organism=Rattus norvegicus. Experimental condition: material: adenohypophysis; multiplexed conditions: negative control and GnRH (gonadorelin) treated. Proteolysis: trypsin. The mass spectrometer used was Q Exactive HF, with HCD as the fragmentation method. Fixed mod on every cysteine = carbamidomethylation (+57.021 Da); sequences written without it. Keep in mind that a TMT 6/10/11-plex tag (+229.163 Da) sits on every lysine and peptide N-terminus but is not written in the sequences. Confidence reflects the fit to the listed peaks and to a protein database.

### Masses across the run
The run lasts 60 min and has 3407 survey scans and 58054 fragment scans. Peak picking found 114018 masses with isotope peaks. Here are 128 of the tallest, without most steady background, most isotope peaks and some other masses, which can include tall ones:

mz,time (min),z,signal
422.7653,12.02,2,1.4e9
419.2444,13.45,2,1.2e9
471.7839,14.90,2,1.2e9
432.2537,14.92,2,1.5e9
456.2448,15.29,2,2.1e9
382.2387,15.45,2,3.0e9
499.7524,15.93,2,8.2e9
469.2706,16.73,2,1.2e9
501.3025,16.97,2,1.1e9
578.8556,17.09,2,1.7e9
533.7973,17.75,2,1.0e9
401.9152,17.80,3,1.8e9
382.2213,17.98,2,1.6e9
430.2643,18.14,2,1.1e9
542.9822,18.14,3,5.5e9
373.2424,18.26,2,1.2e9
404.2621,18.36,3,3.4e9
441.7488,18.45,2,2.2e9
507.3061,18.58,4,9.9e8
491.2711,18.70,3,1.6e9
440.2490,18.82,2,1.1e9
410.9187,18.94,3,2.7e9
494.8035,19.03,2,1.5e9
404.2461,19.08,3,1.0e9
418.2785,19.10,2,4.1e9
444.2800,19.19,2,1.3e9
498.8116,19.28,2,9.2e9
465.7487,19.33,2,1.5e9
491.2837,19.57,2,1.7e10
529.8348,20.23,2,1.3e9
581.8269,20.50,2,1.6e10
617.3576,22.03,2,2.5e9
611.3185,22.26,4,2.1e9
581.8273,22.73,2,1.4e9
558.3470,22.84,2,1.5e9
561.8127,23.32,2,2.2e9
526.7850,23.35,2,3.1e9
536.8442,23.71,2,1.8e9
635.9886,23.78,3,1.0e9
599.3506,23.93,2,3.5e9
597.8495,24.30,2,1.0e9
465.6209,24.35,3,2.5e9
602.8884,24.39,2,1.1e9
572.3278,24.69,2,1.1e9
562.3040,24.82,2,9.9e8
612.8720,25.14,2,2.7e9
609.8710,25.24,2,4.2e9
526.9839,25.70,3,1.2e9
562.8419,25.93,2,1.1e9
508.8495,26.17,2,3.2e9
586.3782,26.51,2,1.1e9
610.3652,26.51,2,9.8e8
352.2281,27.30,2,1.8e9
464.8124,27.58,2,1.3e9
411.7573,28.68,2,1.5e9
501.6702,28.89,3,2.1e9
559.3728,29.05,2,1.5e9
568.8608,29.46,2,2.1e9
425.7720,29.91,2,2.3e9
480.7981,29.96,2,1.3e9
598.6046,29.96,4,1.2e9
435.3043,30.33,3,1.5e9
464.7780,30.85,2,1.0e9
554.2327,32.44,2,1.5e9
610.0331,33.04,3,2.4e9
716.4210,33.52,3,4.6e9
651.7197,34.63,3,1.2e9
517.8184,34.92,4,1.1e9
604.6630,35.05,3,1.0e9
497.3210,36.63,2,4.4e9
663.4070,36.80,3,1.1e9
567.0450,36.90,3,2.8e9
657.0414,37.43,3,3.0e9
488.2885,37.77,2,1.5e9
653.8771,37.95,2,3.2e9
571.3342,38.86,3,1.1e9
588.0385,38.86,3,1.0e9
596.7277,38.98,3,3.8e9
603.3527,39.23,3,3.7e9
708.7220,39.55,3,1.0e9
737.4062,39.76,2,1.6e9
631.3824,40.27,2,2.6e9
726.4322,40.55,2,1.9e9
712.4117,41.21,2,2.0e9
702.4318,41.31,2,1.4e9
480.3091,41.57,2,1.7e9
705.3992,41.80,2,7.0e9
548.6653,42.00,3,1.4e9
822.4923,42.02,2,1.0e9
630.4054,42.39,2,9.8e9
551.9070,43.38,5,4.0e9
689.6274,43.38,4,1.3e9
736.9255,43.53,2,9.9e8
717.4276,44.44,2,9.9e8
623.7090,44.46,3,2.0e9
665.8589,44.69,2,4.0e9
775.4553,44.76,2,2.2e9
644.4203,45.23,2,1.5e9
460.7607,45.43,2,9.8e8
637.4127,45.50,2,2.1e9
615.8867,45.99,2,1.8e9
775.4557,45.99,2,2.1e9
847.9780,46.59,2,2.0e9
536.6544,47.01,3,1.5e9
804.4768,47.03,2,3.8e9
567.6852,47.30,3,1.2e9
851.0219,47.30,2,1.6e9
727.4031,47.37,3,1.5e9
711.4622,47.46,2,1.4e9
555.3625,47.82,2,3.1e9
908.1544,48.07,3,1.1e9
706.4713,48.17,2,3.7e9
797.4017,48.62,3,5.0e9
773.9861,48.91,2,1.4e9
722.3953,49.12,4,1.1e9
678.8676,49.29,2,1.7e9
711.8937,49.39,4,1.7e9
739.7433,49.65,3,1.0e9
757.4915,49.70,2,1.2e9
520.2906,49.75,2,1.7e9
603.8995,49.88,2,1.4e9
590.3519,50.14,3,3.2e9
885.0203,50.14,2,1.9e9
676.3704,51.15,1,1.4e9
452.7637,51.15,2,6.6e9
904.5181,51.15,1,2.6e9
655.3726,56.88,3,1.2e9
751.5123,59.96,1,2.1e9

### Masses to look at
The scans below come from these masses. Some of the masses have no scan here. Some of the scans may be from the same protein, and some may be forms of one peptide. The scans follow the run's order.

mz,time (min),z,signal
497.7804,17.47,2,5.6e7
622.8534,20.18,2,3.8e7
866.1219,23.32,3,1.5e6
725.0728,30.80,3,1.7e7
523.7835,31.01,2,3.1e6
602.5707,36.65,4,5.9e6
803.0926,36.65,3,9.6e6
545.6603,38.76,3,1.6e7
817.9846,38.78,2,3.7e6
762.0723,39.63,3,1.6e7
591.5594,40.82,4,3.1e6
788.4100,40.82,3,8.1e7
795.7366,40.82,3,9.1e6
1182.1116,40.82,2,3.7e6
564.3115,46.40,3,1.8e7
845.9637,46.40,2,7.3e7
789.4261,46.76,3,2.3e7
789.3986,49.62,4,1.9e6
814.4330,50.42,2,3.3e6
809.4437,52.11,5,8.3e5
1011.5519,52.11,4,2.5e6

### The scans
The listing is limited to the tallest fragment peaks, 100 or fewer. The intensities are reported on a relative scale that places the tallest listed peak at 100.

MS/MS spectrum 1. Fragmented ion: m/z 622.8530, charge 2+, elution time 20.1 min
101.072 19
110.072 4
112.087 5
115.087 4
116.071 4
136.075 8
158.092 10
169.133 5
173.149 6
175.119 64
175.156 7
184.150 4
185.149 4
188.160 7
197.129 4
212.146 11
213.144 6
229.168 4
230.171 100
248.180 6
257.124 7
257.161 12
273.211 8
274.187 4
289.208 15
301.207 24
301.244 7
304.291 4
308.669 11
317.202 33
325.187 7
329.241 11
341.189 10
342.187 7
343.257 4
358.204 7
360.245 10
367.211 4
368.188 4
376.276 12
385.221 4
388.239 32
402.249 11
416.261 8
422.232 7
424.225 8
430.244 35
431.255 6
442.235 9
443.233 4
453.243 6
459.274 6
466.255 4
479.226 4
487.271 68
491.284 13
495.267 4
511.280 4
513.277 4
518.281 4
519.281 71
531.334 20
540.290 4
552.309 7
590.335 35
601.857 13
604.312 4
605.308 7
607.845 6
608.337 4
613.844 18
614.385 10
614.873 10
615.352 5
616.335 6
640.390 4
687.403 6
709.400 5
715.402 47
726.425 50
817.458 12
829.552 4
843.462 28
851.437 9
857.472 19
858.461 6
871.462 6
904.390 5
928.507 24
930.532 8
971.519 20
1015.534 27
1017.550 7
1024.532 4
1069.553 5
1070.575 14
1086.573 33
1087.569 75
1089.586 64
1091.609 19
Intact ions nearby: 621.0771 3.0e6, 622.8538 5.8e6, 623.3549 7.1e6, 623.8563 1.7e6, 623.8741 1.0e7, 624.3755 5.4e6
Ion assignments: 175.119 y1+ | 274.187 y2+ | 402.249 y3+ | 726.425 y6+ | 857.472 y7+ | 928.507 y8+ | 317.202 b1+ | 388.239 b2+ | 519.281 b3+ | 616.335 b4+ | 715.402 b5+ | 843.462 b6+ | 971.519 b7+ | 1070.575 b8+ | 158.092 y1-NH3+ | 257.161 y2-NH3+ | 385.221 y3-NH3+ | 513.277 y4-NH3+ | 709.400 y6-NH3+ | 289.208 a1+ | 360.245 a2+ | 491.284 a3+ | 687.403 a5+ | 613.844 p-H2O++ | 325.187 internal PVQ | 453.243 internal PVQQ | 101.072 immonium Q | 112.087 immonium R-NH3 | 230.171 intact tag
Best hit: SAMPVQQVR
Match probability: 99%

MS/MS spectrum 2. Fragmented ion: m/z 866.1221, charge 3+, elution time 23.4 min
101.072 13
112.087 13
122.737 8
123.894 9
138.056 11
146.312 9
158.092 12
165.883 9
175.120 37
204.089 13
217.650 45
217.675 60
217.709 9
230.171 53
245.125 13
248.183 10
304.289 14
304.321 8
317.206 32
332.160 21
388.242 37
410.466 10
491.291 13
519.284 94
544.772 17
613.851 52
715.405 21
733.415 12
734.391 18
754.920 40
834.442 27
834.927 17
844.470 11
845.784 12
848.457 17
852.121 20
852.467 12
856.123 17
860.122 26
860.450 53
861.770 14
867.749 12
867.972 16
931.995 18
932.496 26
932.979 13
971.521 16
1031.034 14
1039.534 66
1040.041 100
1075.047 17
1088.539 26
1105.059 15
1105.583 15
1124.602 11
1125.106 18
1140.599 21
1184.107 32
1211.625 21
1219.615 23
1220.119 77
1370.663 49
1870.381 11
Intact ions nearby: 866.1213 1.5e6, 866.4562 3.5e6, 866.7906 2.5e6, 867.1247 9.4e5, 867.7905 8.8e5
Compared with scan 1, this peptide measures about 1351.65 Da heavier. Shared peaks include scan 1's b1+, b2+, b3+, b5+, b7+ and y1+.
Ion assignments: 175.120 y1+ | 734.391 y7+ | 1088.539 y10+ | 544.772 y10++ | 1370.663 y13+ | 1105.059 y20++ | 1140.599 y21++ | 317.206 b1+ | 388.242 b2+ | 519.284 b3+ | 715.405 b5+ | 971.521 b7+ | 613.851 b9++ | 754.920 b12++ | 931.995 b15++ | 1039.534 b17++ | 1075.047 b18++ | 1124.602 b19++ | 1211.625 b21++ | 158.092 y1-NH3+ | 245.125 y2-NH3+ | 332.160 y3-NH3+ | 932.979 y17-NH3++ | 1031.034 b17-NH3++ | 491.291 a3+ | 860.122 p-H2O+++ | 860.450 p-NH3+++ | 101.072 immonium Q | 112.087 immonium R-NH3 | 230.171 intact tag | 932.496 b15++ 13C | 1040.041 b17++ 13C | 1125.106 b19++ 13C
Best hit: SAMPVQQVRPGQPQEQSAVSSR
Match probability: 99%

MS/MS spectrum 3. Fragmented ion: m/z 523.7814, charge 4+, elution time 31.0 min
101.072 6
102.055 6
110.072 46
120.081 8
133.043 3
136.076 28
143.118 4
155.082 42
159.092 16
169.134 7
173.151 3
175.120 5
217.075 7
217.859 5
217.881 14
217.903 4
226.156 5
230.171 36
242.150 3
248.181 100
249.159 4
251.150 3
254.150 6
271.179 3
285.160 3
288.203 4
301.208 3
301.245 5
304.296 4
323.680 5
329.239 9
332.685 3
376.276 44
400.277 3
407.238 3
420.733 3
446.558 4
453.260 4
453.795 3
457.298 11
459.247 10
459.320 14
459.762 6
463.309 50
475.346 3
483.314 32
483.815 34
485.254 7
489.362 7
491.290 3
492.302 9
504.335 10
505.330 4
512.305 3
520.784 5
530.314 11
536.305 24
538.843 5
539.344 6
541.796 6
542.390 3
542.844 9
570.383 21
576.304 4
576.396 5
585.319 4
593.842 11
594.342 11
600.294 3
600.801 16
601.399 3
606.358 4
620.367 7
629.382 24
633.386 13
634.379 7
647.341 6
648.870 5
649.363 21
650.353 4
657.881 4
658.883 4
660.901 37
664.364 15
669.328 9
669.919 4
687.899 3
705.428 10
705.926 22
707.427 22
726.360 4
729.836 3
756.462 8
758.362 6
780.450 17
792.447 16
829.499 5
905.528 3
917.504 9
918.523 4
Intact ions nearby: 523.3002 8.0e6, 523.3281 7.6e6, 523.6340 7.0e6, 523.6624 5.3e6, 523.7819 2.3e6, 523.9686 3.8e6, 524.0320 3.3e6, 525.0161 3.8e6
Ion assignments: 376.276 y1+ | 463.309 y2+ | 576.396 y3+ | 420.733 b5++ | 485.254 b6++ | 541.796 b7++ | 585.319 b8++ | 758.362 b11++ | 576.304 b8-H2O++ | 101.072 immonium Q | 102.055 immonium E | 110.072 immonium H | 133.043 immonium C(cam) | 230.171 intact tag
Best hit: M[Oxidation]VQVHELSCEGISK selected as M+1
Match probability: 65%

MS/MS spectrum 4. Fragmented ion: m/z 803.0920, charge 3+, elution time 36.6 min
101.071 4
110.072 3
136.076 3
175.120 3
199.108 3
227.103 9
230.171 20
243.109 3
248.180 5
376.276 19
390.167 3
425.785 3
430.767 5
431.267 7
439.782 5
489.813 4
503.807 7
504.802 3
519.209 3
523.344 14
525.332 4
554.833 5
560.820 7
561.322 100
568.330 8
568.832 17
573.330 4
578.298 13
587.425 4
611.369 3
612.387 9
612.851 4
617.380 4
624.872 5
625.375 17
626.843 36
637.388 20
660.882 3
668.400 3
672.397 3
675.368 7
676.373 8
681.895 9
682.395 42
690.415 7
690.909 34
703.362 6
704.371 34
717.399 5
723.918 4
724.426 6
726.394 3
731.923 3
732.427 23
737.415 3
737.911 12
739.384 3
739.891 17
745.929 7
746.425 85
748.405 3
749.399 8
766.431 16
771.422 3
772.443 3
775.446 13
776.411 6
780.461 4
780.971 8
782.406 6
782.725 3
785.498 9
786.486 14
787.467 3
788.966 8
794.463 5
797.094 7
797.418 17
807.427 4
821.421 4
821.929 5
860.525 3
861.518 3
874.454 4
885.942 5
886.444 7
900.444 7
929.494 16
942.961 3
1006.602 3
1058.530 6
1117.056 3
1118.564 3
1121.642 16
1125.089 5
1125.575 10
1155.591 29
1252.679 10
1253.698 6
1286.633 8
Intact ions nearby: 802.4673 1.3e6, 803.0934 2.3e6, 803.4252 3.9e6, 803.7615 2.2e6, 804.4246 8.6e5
Ion assignments: 376.276 y1+ | 523.344 y2+ | 637.388 y3+ | 766.431 y4+ | 929.494 y5+ | 1058.530 y6+ | 1155.591 y7+ | 578.298 y7++ | 1286.633 y8+ | 587.425 b1+ | 439.782 b4++ | 1006.602 b5+ | 503.807 b5++ | 1121.642 b6+ | 561.322 b6++ | 1252.679 b7+ | 626.843 b7++ | 675.368 b8++ | 739.891 b9++ | 821.421 b10++ | 885.942 b11++ | 942.961 b12++ | 749.399 y4-NH3+ | 861.518 b4-NH3+ | 431.267 b4-NH3++ | 797.094 p-H2O+++ | 797.418 p-NH3+++ | 199.108 internal PE-CO | 227.103 internal PE | 390.167 internal PEY | 519.209 internal PEYE | 101.071 immonium Q | 136.076 immonium Y | 230.171 intact tag | 821.929 b10++ 13C | 886.444 b11++ 13C
Best hit: KAGYQDMPEYENFK
Match probability: 99%

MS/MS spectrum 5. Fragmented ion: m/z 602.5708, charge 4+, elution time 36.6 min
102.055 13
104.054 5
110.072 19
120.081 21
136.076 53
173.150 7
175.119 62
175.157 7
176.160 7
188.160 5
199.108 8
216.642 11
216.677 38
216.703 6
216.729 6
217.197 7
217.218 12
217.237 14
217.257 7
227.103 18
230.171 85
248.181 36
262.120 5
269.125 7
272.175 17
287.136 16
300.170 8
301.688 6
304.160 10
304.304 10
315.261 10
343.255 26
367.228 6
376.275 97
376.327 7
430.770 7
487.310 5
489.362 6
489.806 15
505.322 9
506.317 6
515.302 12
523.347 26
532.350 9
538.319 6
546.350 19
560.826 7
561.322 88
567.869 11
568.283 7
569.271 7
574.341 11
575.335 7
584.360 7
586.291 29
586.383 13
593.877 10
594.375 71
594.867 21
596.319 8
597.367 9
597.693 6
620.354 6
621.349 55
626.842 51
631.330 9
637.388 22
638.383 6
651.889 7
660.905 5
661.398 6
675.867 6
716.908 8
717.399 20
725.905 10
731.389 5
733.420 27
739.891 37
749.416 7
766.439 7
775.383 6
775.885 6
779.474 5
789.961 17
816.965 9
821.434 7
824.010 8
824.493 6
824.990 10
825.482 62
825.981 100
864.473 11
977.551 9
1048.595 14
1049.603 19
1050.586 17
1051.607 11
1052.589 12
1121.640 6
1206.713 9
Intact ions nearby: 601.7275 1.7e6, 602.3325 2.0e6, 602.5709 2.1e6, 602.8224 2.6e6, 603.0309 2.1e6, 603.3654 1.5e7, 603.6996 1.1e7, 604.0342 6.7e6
The same neutral mass as scan 4, in a different charge state and at about the same time. Recurring here: scan 4's b6+, b6++, b7++, b9++, y1+, y2+, y3+ and y4+.
Ion assignments: 376.275 y1+ | 523.347 y2+ | 637.388 y3+ | 766.439 y4+ | 1121.640 b6+ | 561.322 b6++ | 626.842 b7++ | 739.891 b9++ | 506.317 y2-NH3+ | 430.770 b4-H2O++ | 102.055 immonium E | 104.054 immonium M | 120.081 immonium F | 136.076 immonium Y | 230.171 intact tag
Best hit: KAGYQDMPEYENFK
Match probability: 99%

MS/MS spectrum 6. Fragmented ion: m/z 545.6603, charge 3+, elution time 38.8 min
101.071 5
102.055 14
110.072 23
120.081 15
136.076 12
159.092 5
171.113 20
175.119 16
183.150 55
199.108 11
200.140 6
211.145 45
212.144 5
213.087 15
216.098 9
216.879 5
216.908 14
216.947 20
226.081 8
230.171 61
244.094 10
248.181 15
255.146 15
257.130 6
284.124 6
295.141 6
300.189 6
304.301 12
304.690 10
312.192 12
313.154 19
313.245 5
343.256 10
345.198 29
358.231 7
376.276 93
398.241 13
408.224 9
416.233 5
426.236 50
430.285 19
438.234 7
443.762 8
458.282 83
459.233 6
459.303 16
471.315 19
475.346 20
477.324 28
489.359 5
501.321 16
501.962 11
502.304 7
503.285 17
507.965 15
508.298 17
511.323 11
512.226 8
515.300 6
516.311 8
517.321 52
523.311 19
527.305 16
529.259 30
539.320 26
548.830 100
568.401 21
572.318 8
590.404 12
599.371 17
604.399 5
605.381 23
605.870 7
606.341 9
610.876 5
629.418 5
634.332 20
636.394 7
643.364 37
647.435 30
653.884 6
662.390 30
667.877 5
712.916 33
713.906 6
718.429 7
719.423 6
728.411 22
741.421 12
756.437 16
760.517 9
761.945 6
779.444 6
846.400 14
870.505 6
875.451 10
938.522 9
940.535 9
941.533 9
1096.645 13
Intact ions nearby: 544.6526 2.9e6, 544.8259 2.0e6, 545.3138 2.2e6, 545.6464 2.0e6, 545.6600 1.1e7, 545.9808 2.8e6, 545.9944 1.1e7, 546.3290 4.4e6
Ion assignments: 376.276 y1+ | 477.324 y2+ | 590.404 y3+ | 647.435 y4+ | 760.517 y5+ | 358.231 b1+ | 471.315 b2+ | 599.371 b3+ | 728.411 b4+ | 875.451 b5+ | 629.418 y4-H2O+ | 101.071 immonium Q | 102.055 immonium E | 230.171 intact tag
Best hit: QIQEM[Oxidation]LGLTK
Match probability: 90%

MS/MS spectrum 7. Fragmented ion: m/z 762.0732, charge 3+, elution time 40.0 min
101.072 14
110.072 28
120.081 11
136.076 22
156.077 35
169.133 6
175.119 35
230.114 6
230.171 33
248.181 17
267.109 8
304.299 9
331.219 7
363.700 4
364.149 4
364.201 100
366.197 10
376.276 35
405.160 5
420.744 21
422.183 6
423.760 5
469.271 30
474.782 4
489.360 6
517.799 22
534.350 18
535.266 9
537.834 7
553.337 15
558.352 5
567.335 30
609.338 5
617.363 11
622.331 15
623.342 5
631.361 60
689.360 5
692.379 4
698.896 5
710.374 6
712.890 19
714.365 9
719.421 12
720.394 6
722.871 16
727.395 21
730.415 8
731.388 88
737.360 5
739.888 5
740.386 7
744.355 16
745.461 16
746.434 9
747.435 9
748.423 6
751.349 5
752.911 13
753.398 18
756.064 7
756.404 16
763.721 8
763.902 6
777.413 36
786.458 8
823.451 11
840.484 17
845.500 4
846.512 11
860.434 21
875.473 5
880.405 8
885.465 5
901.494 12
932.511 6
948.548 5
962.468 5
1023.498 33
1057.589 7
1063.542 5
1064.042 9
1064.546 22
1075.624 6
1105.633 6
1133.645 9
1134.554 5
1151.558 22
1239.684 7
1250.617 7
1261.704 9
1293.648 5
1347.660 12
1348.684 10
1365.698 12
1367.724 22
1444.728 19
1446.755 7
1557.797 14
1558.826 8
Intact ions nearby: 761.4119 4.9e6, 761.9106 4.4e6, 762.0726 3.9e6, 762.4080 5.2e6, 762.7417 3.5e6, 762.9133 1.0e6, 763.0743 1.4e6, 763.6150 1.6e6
Ion assignments: 175.119 y1+ | 422.183 y3+ | 535.266 y4+ | 731.388 y6+ | 366.197 y6++ | 860.434 y7+ | 1023.498 y8+ | 1151.558 y9+ | 1250.617 y10+ | 1347.660 y11+ | 1444.728 y12+ | 722.871 y12++ | 1557.797 y13+ | 885.465 y15++ | 727.395 b4+ | 364.201 b4++ | 840.484 b5+ | 420.744 b5++ | 469.271 b6++ | 517.799 b7++ | 1133.645 b8+ | 567.335 b8++ | 1261.704 b9+ | 631.361 b9++ | 712.890 b10++ | 777.413 b11++ | 875.473 b13++ | 405.160 y3-NH3+ | 714.365 y6-NH3+ | 710.374 b4-NH3+ | 823.451 b5-NH3+ | 331.219 a1+ | 756.064 p-H2O+++ | 756.404 p-NH3+++ | 101.072 immonium Q | 136.076 immonium Y | 230.171 intact tag
Best hit: ERPDLPPVQYEPVLCSR
Match probability: 98%

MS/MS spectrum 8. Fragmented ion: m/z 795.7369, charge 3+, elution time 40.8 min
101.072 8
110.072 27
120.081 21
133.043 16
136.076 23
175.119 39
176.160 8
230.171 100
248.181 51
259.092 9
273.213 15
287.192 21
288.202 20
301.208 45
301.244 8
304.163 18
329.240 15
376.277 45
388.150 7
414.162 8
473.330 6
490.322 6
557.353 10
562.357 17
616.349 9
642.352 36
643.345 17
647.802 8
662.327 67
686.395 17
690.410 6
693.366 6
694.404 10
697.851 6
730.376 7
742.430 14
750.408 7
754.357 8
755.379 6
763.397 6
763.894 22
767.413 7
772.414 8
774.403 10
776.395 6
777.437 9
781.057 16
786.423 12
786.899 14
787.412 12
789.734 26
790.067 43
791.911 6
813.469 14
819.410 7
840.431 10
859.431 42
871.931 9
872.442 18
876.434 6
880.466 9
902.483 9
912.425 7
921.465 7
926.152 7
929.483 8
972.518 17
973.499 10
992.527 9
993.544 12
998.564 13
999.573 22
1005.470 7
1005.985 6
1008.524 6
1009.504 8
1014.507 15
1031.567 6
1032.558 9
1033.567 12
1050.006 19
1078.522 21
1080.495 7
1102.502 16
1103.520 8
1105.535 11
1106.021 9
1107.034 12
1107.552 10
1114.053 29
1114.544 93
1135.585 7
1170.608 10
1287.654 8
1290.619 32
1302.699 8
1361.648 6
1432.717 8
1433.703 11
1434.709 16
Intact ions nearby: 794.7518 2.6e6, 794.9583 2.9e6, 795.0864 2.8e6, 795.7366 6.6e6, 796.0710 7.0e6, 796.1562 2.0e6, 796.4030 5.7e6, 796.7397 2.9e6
Ion assignments: no assignments
Best hit: no confident match

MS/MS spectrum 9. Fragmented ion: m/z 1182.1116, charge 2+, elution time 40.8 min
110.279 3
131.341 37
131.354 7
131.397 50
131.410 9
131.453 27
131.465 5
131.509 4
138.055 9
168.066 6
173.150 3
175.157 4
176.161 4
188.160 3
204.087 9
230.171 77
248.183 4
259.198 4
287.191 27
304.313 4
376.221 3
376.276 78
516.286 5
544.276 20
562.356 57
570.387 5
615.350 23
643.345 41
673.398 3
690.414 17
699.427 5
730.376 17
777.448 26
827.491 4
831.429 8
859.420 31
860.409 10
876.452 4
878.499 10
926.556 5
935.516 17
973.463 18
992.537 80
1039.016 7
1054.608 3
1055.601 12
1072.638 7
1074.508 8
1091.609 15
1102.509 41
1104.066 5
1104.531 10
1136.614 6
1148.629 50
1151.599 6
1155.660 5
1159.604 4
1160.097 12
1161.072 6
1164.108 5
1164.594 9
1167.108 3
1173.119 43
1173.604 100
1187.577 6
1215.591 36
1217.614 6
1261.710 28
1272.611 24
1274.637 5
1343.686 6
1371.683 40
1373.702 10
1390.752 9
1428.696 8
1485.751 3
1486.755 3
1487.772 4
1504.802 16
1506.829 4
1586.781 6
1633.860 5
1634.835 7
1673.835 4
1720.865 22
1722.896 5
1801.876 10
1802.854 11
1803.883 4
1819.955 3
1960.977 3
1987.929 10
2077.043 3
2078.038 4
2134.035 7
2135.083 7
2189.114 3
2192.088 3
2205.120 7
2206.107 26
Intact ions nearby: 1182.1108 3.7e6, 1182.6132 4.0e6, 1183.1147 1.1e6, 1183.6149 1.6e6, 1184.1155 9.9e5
Ion assignments: 376.276 y1+ | 562.356 y2+ | 690.414 y3+ | 777.448 y4+ | 878.499 y5+ | 935.516 y6+ | 992.537 y7+ | 1091.609 y8+ | 1148.629 y9+ | 1261.710 y10+ | 1390.752 y11+ | 1504.802 y12+ | 1720.865 y14+ | 1819.955 y15+ | 2077.043 y17+ | 1039.016 y17++ | 287.191 b1+ | 544.276 b3+ | 643.345 b4+ | 730.376 b5+ | 859.420 b6+ | 973.463 b7+ | 1102.509 b8+ | 1215.591 b9+ | 1272.611 b10+ | 1371.683 b11+ | 1428.696 b12+ | 1586.781 b14+ | 1801.876 b16+ | 1987.929 b17+ | 1487.772 y12-NH3+ | 259.198 a1+ | 516.286 a3+ | 615.350 a4+ | 831.429 a6+ | 1074.508 a8+ | 1343.686 a11+ | 1173.604 p-NH3++ | 230.171 intact tag | 2078.038 y17+ 13C
Best hit: GPCVSENELGVGGTSQWK
Match probability: 99%

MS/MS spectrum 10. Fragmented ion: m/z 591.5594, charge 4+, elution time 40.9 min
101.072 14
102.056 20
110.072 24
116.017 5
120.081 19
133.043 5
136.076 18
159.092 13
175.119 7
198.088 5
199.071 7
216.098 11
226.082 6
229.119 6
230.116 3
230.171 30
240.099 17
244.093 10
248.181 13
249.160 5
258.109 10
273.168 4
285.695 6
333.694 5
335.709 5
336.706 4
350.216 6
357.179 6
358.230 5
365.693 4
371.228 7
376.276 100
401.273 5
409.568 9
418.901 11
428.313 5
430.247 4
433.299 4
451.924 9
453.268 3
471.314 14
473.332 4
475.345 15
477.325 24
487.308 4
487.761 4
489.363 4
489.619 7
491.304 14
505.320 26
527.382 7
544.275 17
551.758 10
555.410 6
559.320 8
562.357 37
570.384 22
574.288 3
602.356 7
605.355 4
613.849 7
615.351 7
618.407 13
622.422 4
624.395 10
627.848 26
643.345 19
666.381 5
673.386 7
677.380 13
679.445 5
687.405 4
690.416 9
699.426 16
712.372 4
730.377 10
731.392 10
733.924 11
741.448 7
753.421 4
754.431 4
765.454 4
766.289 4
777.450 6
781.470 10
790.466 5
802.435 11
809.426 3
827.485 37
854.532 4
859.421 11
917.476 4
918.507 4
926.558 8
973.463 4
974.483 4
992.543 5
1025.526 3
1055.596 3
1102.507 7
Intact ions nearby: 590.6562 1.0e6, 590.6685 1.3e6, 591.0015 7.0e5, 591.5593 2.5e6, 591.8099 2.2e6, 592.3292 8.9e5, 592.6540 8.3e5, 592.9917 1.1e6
The same neutral mass as scan 9, in a different charge state and at about the same time. Shared peaks include that scan's b6+, b7+, b8+, y1+, y2+, y3+, y4+ and y7+.
Ion assignments: 376.276 y1+ | 562.357 y2+ | 690.416 y3+ | 777.450 y4+ | 992.543 y7+ | 544.275 b3+ | 643.345 b4+ | 730.377 b5+ | 859.421 b6+ | 973.463 b7+ | 1102.507 b8+ | 273.168 y2-NH3++ | 673.386 y3-NH3+ | 712.372 b5-H2O+ | 615.351 a4+ | 198.088 internal GGT-H2O | 216.098 internal GGT | 357.179 internal NEL | 101.072 immonium Q | 102.056 immonium E | 133.043 immonium C(cam) | 159.092 immonium W | 230.171 intact tag
Best hit: GPCVSENELGVGGTSQWK
Match probability: 99%

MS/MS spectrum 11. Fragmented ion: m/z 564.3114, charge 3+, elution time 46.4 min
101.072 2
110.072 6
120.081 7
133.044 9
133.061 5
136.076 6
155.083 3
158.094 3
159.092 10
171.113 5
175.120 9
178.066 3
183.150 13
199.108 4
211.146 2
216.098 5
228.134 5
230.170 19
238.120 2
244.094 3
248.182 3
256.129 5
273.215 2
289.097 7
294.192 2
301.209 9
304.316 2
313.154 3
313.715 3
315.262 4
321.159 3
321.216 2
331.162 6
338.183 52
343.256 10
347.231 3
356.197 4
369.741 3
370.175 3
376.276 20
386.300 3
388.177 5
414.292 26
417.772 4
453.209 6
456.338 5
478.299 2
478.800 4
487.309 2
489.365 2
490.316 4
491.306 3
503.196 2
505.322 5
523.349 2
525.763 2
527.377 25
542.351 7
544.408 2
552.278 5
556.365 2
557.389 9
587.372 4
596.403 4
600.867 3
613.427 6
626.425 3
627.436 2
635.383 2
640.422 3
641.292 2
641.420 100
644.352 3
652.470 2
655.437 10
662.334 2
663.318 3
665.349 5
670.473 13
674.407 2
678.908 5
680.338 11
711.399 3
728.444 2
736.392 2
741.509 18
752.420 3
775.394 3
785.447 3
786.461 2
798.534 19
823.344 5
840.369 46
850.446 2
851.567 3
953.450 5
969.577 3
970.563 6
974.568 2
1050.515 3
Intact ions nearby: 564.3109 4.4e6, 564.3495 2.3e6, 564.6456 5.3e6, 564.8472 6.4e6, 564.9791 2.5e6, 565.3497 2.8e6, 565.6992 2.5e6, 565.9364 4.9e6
Ion assignments: 175.120 y1+ | 338.183 y2+ | 453.209 y3+ | 552.278 y4+ | 680.338 y5+ | 840.369 y6+ | 953.450 y7+ | 1050.515 y8+ | 525.763 y8++ | 301.209 b1+ | 414.292 b2+ | 527.377 b3+ | 641.420 b4+ | 851.567 b6+ | 158.094 y1-NH3+ | 321.159 y2-NH3+ | 662.334 y5-H2O+ | 663.318 y5-NH3+ | 823.344 y6-NH3+ | 273.215 a1+ | 386.300 a2+ | 613.427 a4+ | 183.150 internal PL-CO | 211.146 internal PL | 228.134 internal LN | 289.097 internal CQ | 503.196 internal CQVD | 101.072 immonium Q | 133.044 immonium C(cam) | 136.076 immonium Y | 230.170 intact tag
Best hit: AILNPLCQVDYR
Match probability: 99%

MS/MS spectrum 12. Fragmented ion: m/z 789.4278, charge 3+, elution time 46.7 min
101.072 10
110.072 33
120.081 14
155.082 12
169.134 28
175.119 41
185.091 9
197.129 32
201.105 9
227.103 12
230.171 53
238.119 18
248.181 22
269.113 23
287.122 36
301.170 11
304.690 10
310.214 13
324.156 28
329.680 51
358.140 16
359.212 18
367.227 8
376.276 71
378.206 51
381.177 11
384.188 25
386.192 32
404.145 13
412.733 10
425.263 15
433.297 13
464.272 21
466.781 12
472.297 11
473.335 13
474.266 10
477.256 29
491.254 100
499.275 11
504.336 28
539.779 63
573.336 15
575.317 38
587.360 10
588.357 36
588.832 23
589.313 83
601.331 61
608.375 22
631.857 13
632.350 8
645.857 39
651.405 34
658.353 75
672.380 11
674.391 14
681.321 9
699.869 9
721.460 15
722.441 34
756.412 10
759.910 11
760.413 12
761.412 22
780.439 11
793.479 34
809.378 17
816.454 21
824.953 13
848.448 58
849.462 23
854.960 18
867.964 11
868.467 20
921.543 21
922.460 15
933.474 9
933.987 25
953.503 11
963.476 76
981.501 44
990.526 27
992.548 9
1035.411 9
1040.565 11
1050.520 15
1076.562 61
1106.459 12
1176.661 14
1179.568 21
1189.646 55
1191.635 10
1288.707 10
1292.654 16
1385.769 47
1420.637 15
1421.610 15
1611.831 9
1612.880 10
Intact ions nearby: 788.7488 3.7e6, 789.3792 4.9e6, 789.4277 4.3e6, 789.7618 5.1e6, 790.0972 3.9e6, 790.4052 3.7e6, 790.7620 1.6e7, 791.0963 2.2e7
Ion assignments: 175.119 y1+ | 474.266 y4+ | 674.391 y6+ | 761.412 y7+ | 848.448 y8+ | 963.476 y9+ | 1076.562 y10+ | 1189.646 y11+ | 1288.707 y12+ | 1385.769 y13+ | 854.960 y16++ | 464.272 b2+ | 601.331 b3+ | 301.170 b3++ | 658.353 b4+ | 329.680 b4++ | 378.206 b5++ | 981.501 b7+ | 491.254 b7++ | 539.779 b8++ | 589.313 b9++ | 645.857 b10++ | 759.910 b12++ | 573.336 a3+ | 953.503 a7+ | 155.082 internal GP | 169.134 internal PV-CO | 197.129 internal PV | 227.103 internal PE | 310.214 internal PVL | 324.156 internal PPE | 381.177 internal GPPE | 110.072 immonium H | 120.081 immonium F | 230.171 intact tag | 760.413 b12++ 13C
Best hit: SFHGPPEPVLLDSSSILADR
Match probability: 99%

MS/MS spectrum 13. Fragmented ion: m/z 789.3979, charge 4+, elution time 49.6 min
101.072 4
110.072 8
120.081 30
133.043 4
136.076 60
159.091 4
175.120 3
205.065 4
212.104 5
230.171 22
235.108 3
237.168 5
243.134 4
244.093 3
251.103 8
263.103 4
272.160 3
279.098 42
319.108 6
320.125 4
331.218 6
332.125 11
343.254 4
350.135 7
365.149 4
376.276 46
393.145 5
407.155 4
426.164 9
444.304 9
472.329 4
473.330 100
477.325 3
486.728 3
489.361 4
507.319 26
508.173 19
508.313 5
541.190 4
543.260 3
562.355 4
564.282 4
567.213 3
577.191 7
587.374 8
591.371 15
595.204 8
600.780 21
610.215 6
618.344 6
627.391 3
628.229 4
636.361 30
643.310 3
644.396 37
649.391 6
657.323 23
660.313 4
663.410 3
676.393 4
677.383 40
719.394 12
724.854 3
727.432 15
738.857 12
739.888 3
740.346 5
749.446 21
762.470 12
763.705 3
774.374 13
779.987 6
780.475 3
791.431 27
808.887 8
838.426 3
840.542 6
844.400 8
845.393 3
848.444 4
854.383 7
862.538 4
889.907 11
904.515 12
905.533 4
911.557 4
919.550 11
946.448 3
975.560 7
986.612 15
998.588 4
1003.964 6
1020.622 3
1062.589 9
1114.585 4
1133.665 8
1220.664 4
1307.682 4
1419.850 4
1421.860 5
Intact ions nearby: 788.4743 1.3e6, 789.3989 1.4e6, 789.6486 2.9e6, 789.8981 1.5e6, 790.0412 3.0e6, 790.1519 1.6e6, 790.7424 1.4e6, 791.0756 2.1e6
Ion assignments: 376.276 y1+ | 507.319 y2+ | 636.361 y3+ | 749.446 y4+ | 919.550 y6+ | 331.218 b1+ | 486.728 b7++ | 600.780 b9++ | 657.323 b10++ | 738.857 b11++ | 774.374 b12++ | 854.383 b13++ | 889.907 b14++ | 946.448 b15++ | 1003.964 b16++ | 618.344 y3-H2O+ | 272.160 internal TGL | 101.072 immonium Q | 110.072 immonium H | 133.043 immonium C(cam) | 136.076 immonium Y | 230.171 intact tag
Best hit: TATN[Deamidated]GHCIDIYACALDQTGLLEMK
Match probability: 95%

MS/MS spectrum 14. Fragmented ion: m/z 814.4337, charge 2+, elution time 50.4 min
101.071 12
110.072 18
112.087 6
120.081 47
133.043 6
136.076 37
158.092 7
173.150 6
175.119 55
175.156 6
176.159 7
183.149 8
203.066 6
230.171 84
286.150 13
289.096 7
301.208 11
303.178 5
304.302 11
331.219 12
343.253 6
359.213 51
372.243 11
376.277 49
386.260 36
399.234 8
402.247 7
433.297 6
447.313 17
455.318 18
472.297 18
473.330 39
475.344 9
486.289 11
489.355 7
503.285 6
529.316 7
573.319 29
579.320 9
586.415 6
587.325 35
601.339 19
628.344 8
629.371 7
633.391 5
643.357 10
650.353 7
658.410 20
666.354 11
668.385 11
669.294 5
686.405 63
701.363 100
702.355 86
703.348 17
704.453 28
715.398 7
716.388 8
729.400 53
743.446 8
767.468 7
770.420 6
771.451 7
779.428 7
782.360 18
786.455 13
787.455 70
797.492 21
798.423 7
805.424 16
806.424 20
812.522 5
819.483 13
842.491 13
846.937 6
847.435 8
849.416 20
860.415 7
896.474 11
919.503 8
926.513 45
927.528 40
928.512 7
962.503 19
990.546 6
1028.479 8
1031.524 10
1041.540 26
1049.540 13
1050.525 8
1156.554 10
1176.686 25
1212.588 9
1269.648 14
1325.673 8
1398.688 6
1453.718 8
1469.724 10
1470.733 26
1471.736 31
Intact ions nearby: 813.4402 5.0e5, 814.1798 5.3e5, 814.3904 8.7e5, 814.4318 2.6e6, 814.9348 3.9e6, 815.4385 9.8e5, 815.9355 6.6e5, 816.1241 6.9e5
Ion assignments: 175.119 y1+ | 303.178 y2+ | 1156.554 y10+ | 1269.648 y11+ | 359.213 b1+ | 472.297 b2+ | 601.339 b3+ | 729.400 b4+ | 842.491 b5+ | 1325.673 b10+ | 1453.718 b11+ | 158.092 y1-NH3+ | 286.150 y2-NH3+ | 669.294 y6-H2O+ | 331.219 a1+ | 805.424 p-H2O++ | 101.071 immonium Q | 112.087 immonium R-NH3 | 230.171 intact tag
Best hit: EIEQLVGDDPQR
Match probability: 98%

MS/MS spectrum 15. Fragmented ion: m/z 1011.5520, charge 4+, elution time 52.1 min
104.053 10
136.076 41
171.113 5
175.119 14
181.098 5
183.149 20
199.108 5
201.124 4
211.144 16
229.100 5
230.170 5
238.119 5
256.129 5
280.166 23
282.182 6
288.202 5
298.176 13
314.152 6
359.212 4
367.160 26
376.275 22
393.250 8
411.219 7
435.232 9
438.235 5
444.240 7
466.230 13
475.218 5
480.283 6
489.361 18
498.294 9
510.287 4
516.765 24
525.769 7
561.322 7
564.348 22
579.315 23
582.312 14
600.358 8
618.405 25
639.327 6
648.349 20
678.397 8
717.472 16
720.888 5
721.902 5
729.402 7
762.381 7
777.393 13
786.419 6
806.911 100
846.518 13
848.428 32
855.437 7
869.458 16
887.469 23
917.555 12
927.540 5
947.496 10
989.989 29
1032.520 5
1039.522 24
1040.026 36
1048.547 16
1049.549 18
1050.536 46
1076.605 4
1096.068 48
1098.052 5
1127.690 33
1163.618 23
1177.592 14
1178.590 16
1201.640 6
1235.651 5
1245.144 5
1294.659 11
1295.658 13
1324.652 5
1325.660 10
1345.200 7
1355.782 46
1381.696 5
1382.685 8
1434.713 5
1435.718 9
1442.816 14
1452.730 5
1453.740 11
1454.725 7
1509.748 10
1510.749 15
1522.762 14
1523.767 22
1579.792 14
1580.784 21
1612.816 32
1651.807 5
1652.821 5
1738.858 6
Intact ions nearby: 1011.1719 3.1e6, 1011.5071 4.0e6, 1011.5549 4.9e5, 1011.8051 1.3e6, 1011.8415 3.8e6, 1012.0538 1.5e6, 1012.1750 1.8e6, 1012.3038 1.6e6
Ion assignments: 376.275 y1+ | 489.361 y2+ | 618.405 y3+ | 717.472 y4+ | 846.518 y5+ | 917.555 y6+ | 1127.690 y8+ | 564.348 y8++ | 1355.782 y10+ | 678.397 y10++ | 1442.816 y11+ | 359.212 b1+ | 720.888 b12++ | 1612.816 b14+ | 806.911 b14++ | 855.437 b15++ | 989.989 b18++ | 1039.522 b19++ | 1096.068 b20++ | 648.349 b11-NH3++ | 1235.651 b23-H2O++ | 238.119 internal PSA-H2O | 256.129 internal PSA | 280.166 internal PIS-H2O | 282.182 internal PLA | 298.176 internal PIS | 367.160 internal GDPP | 466.230 internal PPGDV | 498.294 internal PISLS | 579.315 internal PPGDVL | 104.053 immonium M | 230.170 intact tag | 1040.026 b19++ 13C
Best hit: EAVRPSAVSEGQGDPPGDVLPISLSPMPLAEVELK
Match probability: 90%
Apparently also in the isolation window: ELQEGTYIMSAGPTFETVAESCLLR, 3+, precursor 1011.17. Ions: 175.119 y1+ | 288.202 y2+ | 561.322 y4+ | 600.358 b3+ | 729.402 b4+ | 777.393 y6+ | 786.419 b5+ | 848.428 y7+ | 887.469 b6+ | 947.496 y8+ | 1048.547 y9+ | 1050.536 b7+ | 1163.618 b8+ | 1177.592 y10+ | 1294.659 b9+ | 1324.652 y11+ | 1381.696 b10+ | 1452.730 b11+ | 1509.748 b12+ | 1522.762 y13+ | 1579.792 y14+

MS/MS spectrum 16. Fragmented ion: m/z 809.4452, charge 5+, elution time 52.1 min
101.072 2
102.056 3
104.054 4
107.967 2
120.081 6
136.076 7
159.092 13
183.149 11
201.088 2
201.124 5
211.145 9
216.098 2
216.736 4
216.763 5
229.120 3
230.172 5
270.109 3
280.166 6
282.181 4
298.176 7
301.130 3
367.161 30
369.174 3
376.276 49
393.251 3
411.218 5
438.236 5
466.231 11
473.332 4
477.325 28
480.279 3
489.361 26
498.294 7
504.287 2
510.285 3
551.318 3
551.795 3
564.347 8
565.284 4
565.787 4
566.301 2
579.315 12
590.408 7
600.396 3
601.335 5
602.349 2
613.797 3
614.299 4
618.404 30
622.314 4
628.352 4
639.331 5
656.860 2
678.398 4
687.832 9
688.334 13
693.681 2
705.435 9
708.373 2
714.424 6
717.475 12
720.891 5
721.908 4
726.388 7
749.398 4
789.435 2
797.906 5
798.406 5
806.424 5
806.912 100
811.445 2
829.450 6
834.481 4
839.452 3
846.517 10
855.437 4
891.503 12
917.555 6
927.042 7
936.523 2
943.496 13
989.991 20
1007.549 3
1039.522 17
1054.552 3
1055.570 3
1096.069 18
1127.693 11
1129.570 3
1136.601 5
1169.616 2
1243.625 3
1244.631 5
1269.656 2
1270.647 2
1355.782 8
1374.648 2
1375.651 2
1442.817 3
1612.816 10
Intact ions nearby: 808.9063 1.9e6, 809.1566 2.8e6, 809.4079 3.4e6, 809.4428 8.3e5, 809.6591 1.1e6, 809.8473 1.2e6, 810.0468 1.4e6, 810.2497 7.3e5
Same neutral mass as scan 15, in a different charge state and at about the same time. Shared peaks include that scan's y4+, y5+, y6+, y8+, y8++, y10+, y10++ and y11+.
Ion assignments: 376.276 y1+ | 489.361 y2+ | 618.404 y3+ | 717.475 y4+ | 846.517 y5+ | 917.555 y6+ | 1127.693 y8+ | 564.347 y8++ | 1355.782 y10+ | 678.398 y10++ | 1442.817 y11+ | 721.908 y11++ | 927.042 y15++ | 628.352 b10++ | 656.860 b11++ | 720.891 b12++ | 749.398 b13++ | 1612.816 b14+ | 806.912 b14++ | 855.437 b15++ | 989.991 b18++ | 1039.522 b19++ | 1096.069 b20++ | 600.396 y3-H2O+ | 797.906 b14-H2O++ | 798.406 b14-NH3++ | 183.149 internal LP-CO | 201.088 internal AE | 201.124 internal IS | 211.145 internal LP | 229.120 internal EV | 270.109 internal GDP | 280.166 internal PIS-H2O | 282.181 internal PLA | 298.176 internal PIS | 367.161 internal GDPP | 466.231 internal PPGDV | 498.294 internal PISLS | 579.315 internal PPGDVL | 101.072 immonium Q | 102.056 immonium E | 104.054 immonium M | 230.172 intact tag
Best hit: EAVRPSAVSEGQGDPPGDVLPISLSPMPLAEVELK
Match probability: 99%
Apparently also in the isolation window: EEILDNWNMFVGSQATNYGEDLTK, 4+, precursor 808.90. Ions: 477.325 y2+ | 590.408 y3+ | 705.435 y4+ | 714.424 b4+ | 829.450 b5+ | 834.481 y5+ | 891.503 y6+ | 943.496 b6+ | 1129.570 b7+ | 1243.625 b8+ | 1269.656 y9+

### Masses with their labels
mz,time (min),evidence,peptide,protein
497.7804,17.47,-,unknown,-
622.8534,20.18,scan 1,SAMPVQQVR,Sec23b
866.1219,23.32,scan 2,SAMPVQQVRPGQPQEQSAVSSR,Sec23b
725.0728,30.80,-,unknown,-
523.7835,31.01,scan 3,M[Oxidation]VQVHELSCEGISK selected as M+1 (uncertain),"Sec23b, if the peptide is right"
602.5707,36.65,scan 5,KAGYQDMPEYENFK,Sec23b
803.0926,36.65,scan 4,KAGYQDMPEYENFK,Sec23b
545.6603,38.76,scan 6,QIQEM[Oxidation]LGLTK,Sec23b
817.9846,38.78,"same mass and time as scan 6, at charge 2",QIQEM[Oxidation]LGLTK,Sec23b
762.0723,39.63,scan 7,ERPDLPPVQYEPVLCSR,Sec23b
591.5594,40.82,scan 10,GPCVSENELGVGGTSQWK,Sec23b
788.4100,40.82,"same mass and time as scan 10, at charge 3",GPCVSENELGVGGTSQWK,Sec23b
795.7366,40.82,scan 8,unknown,-
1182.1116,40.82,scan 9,GPCVSENELGVGGTSQWK,Sec23b
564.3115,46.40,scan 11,AILNPLCQVDYR,Sec23b
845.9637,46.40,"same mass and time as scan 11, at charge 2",AILNPLCQVDYR,Sec23b
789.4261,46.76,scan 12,SFHGPPEPVLLDSSSILADR,Sec23b
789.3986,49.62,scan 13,TATN[Deamidated]GHCIDIYACALDQTGLLEMK,Sec23b
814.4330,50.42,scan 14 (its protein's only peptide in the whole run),EIEQLVGDDPQR,Rasd1 (rests on one peptide)
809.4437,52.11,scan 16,EAVRPSAVSEGQGDPPGDVLPISLSPMPLAEVELK,Gripap1
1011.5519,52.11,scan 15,EAVRPSAVSEGQGDPPGDVLPISLSPMPLAEVELK,Gripap1

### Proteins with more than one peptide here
- Scans 1, 2, 4, 5, 6, 7, 9, 10, 11, 12 and 13: 9 peptides of Protein transport protein SEC23 (Sec23b, A0A8I5ZKS5). These scans cover residues 47-63, 68-79, 199-230, 340-363, 432-449, 629-648 and 671-684 of its 767 residues. Scan 3 may belong here too.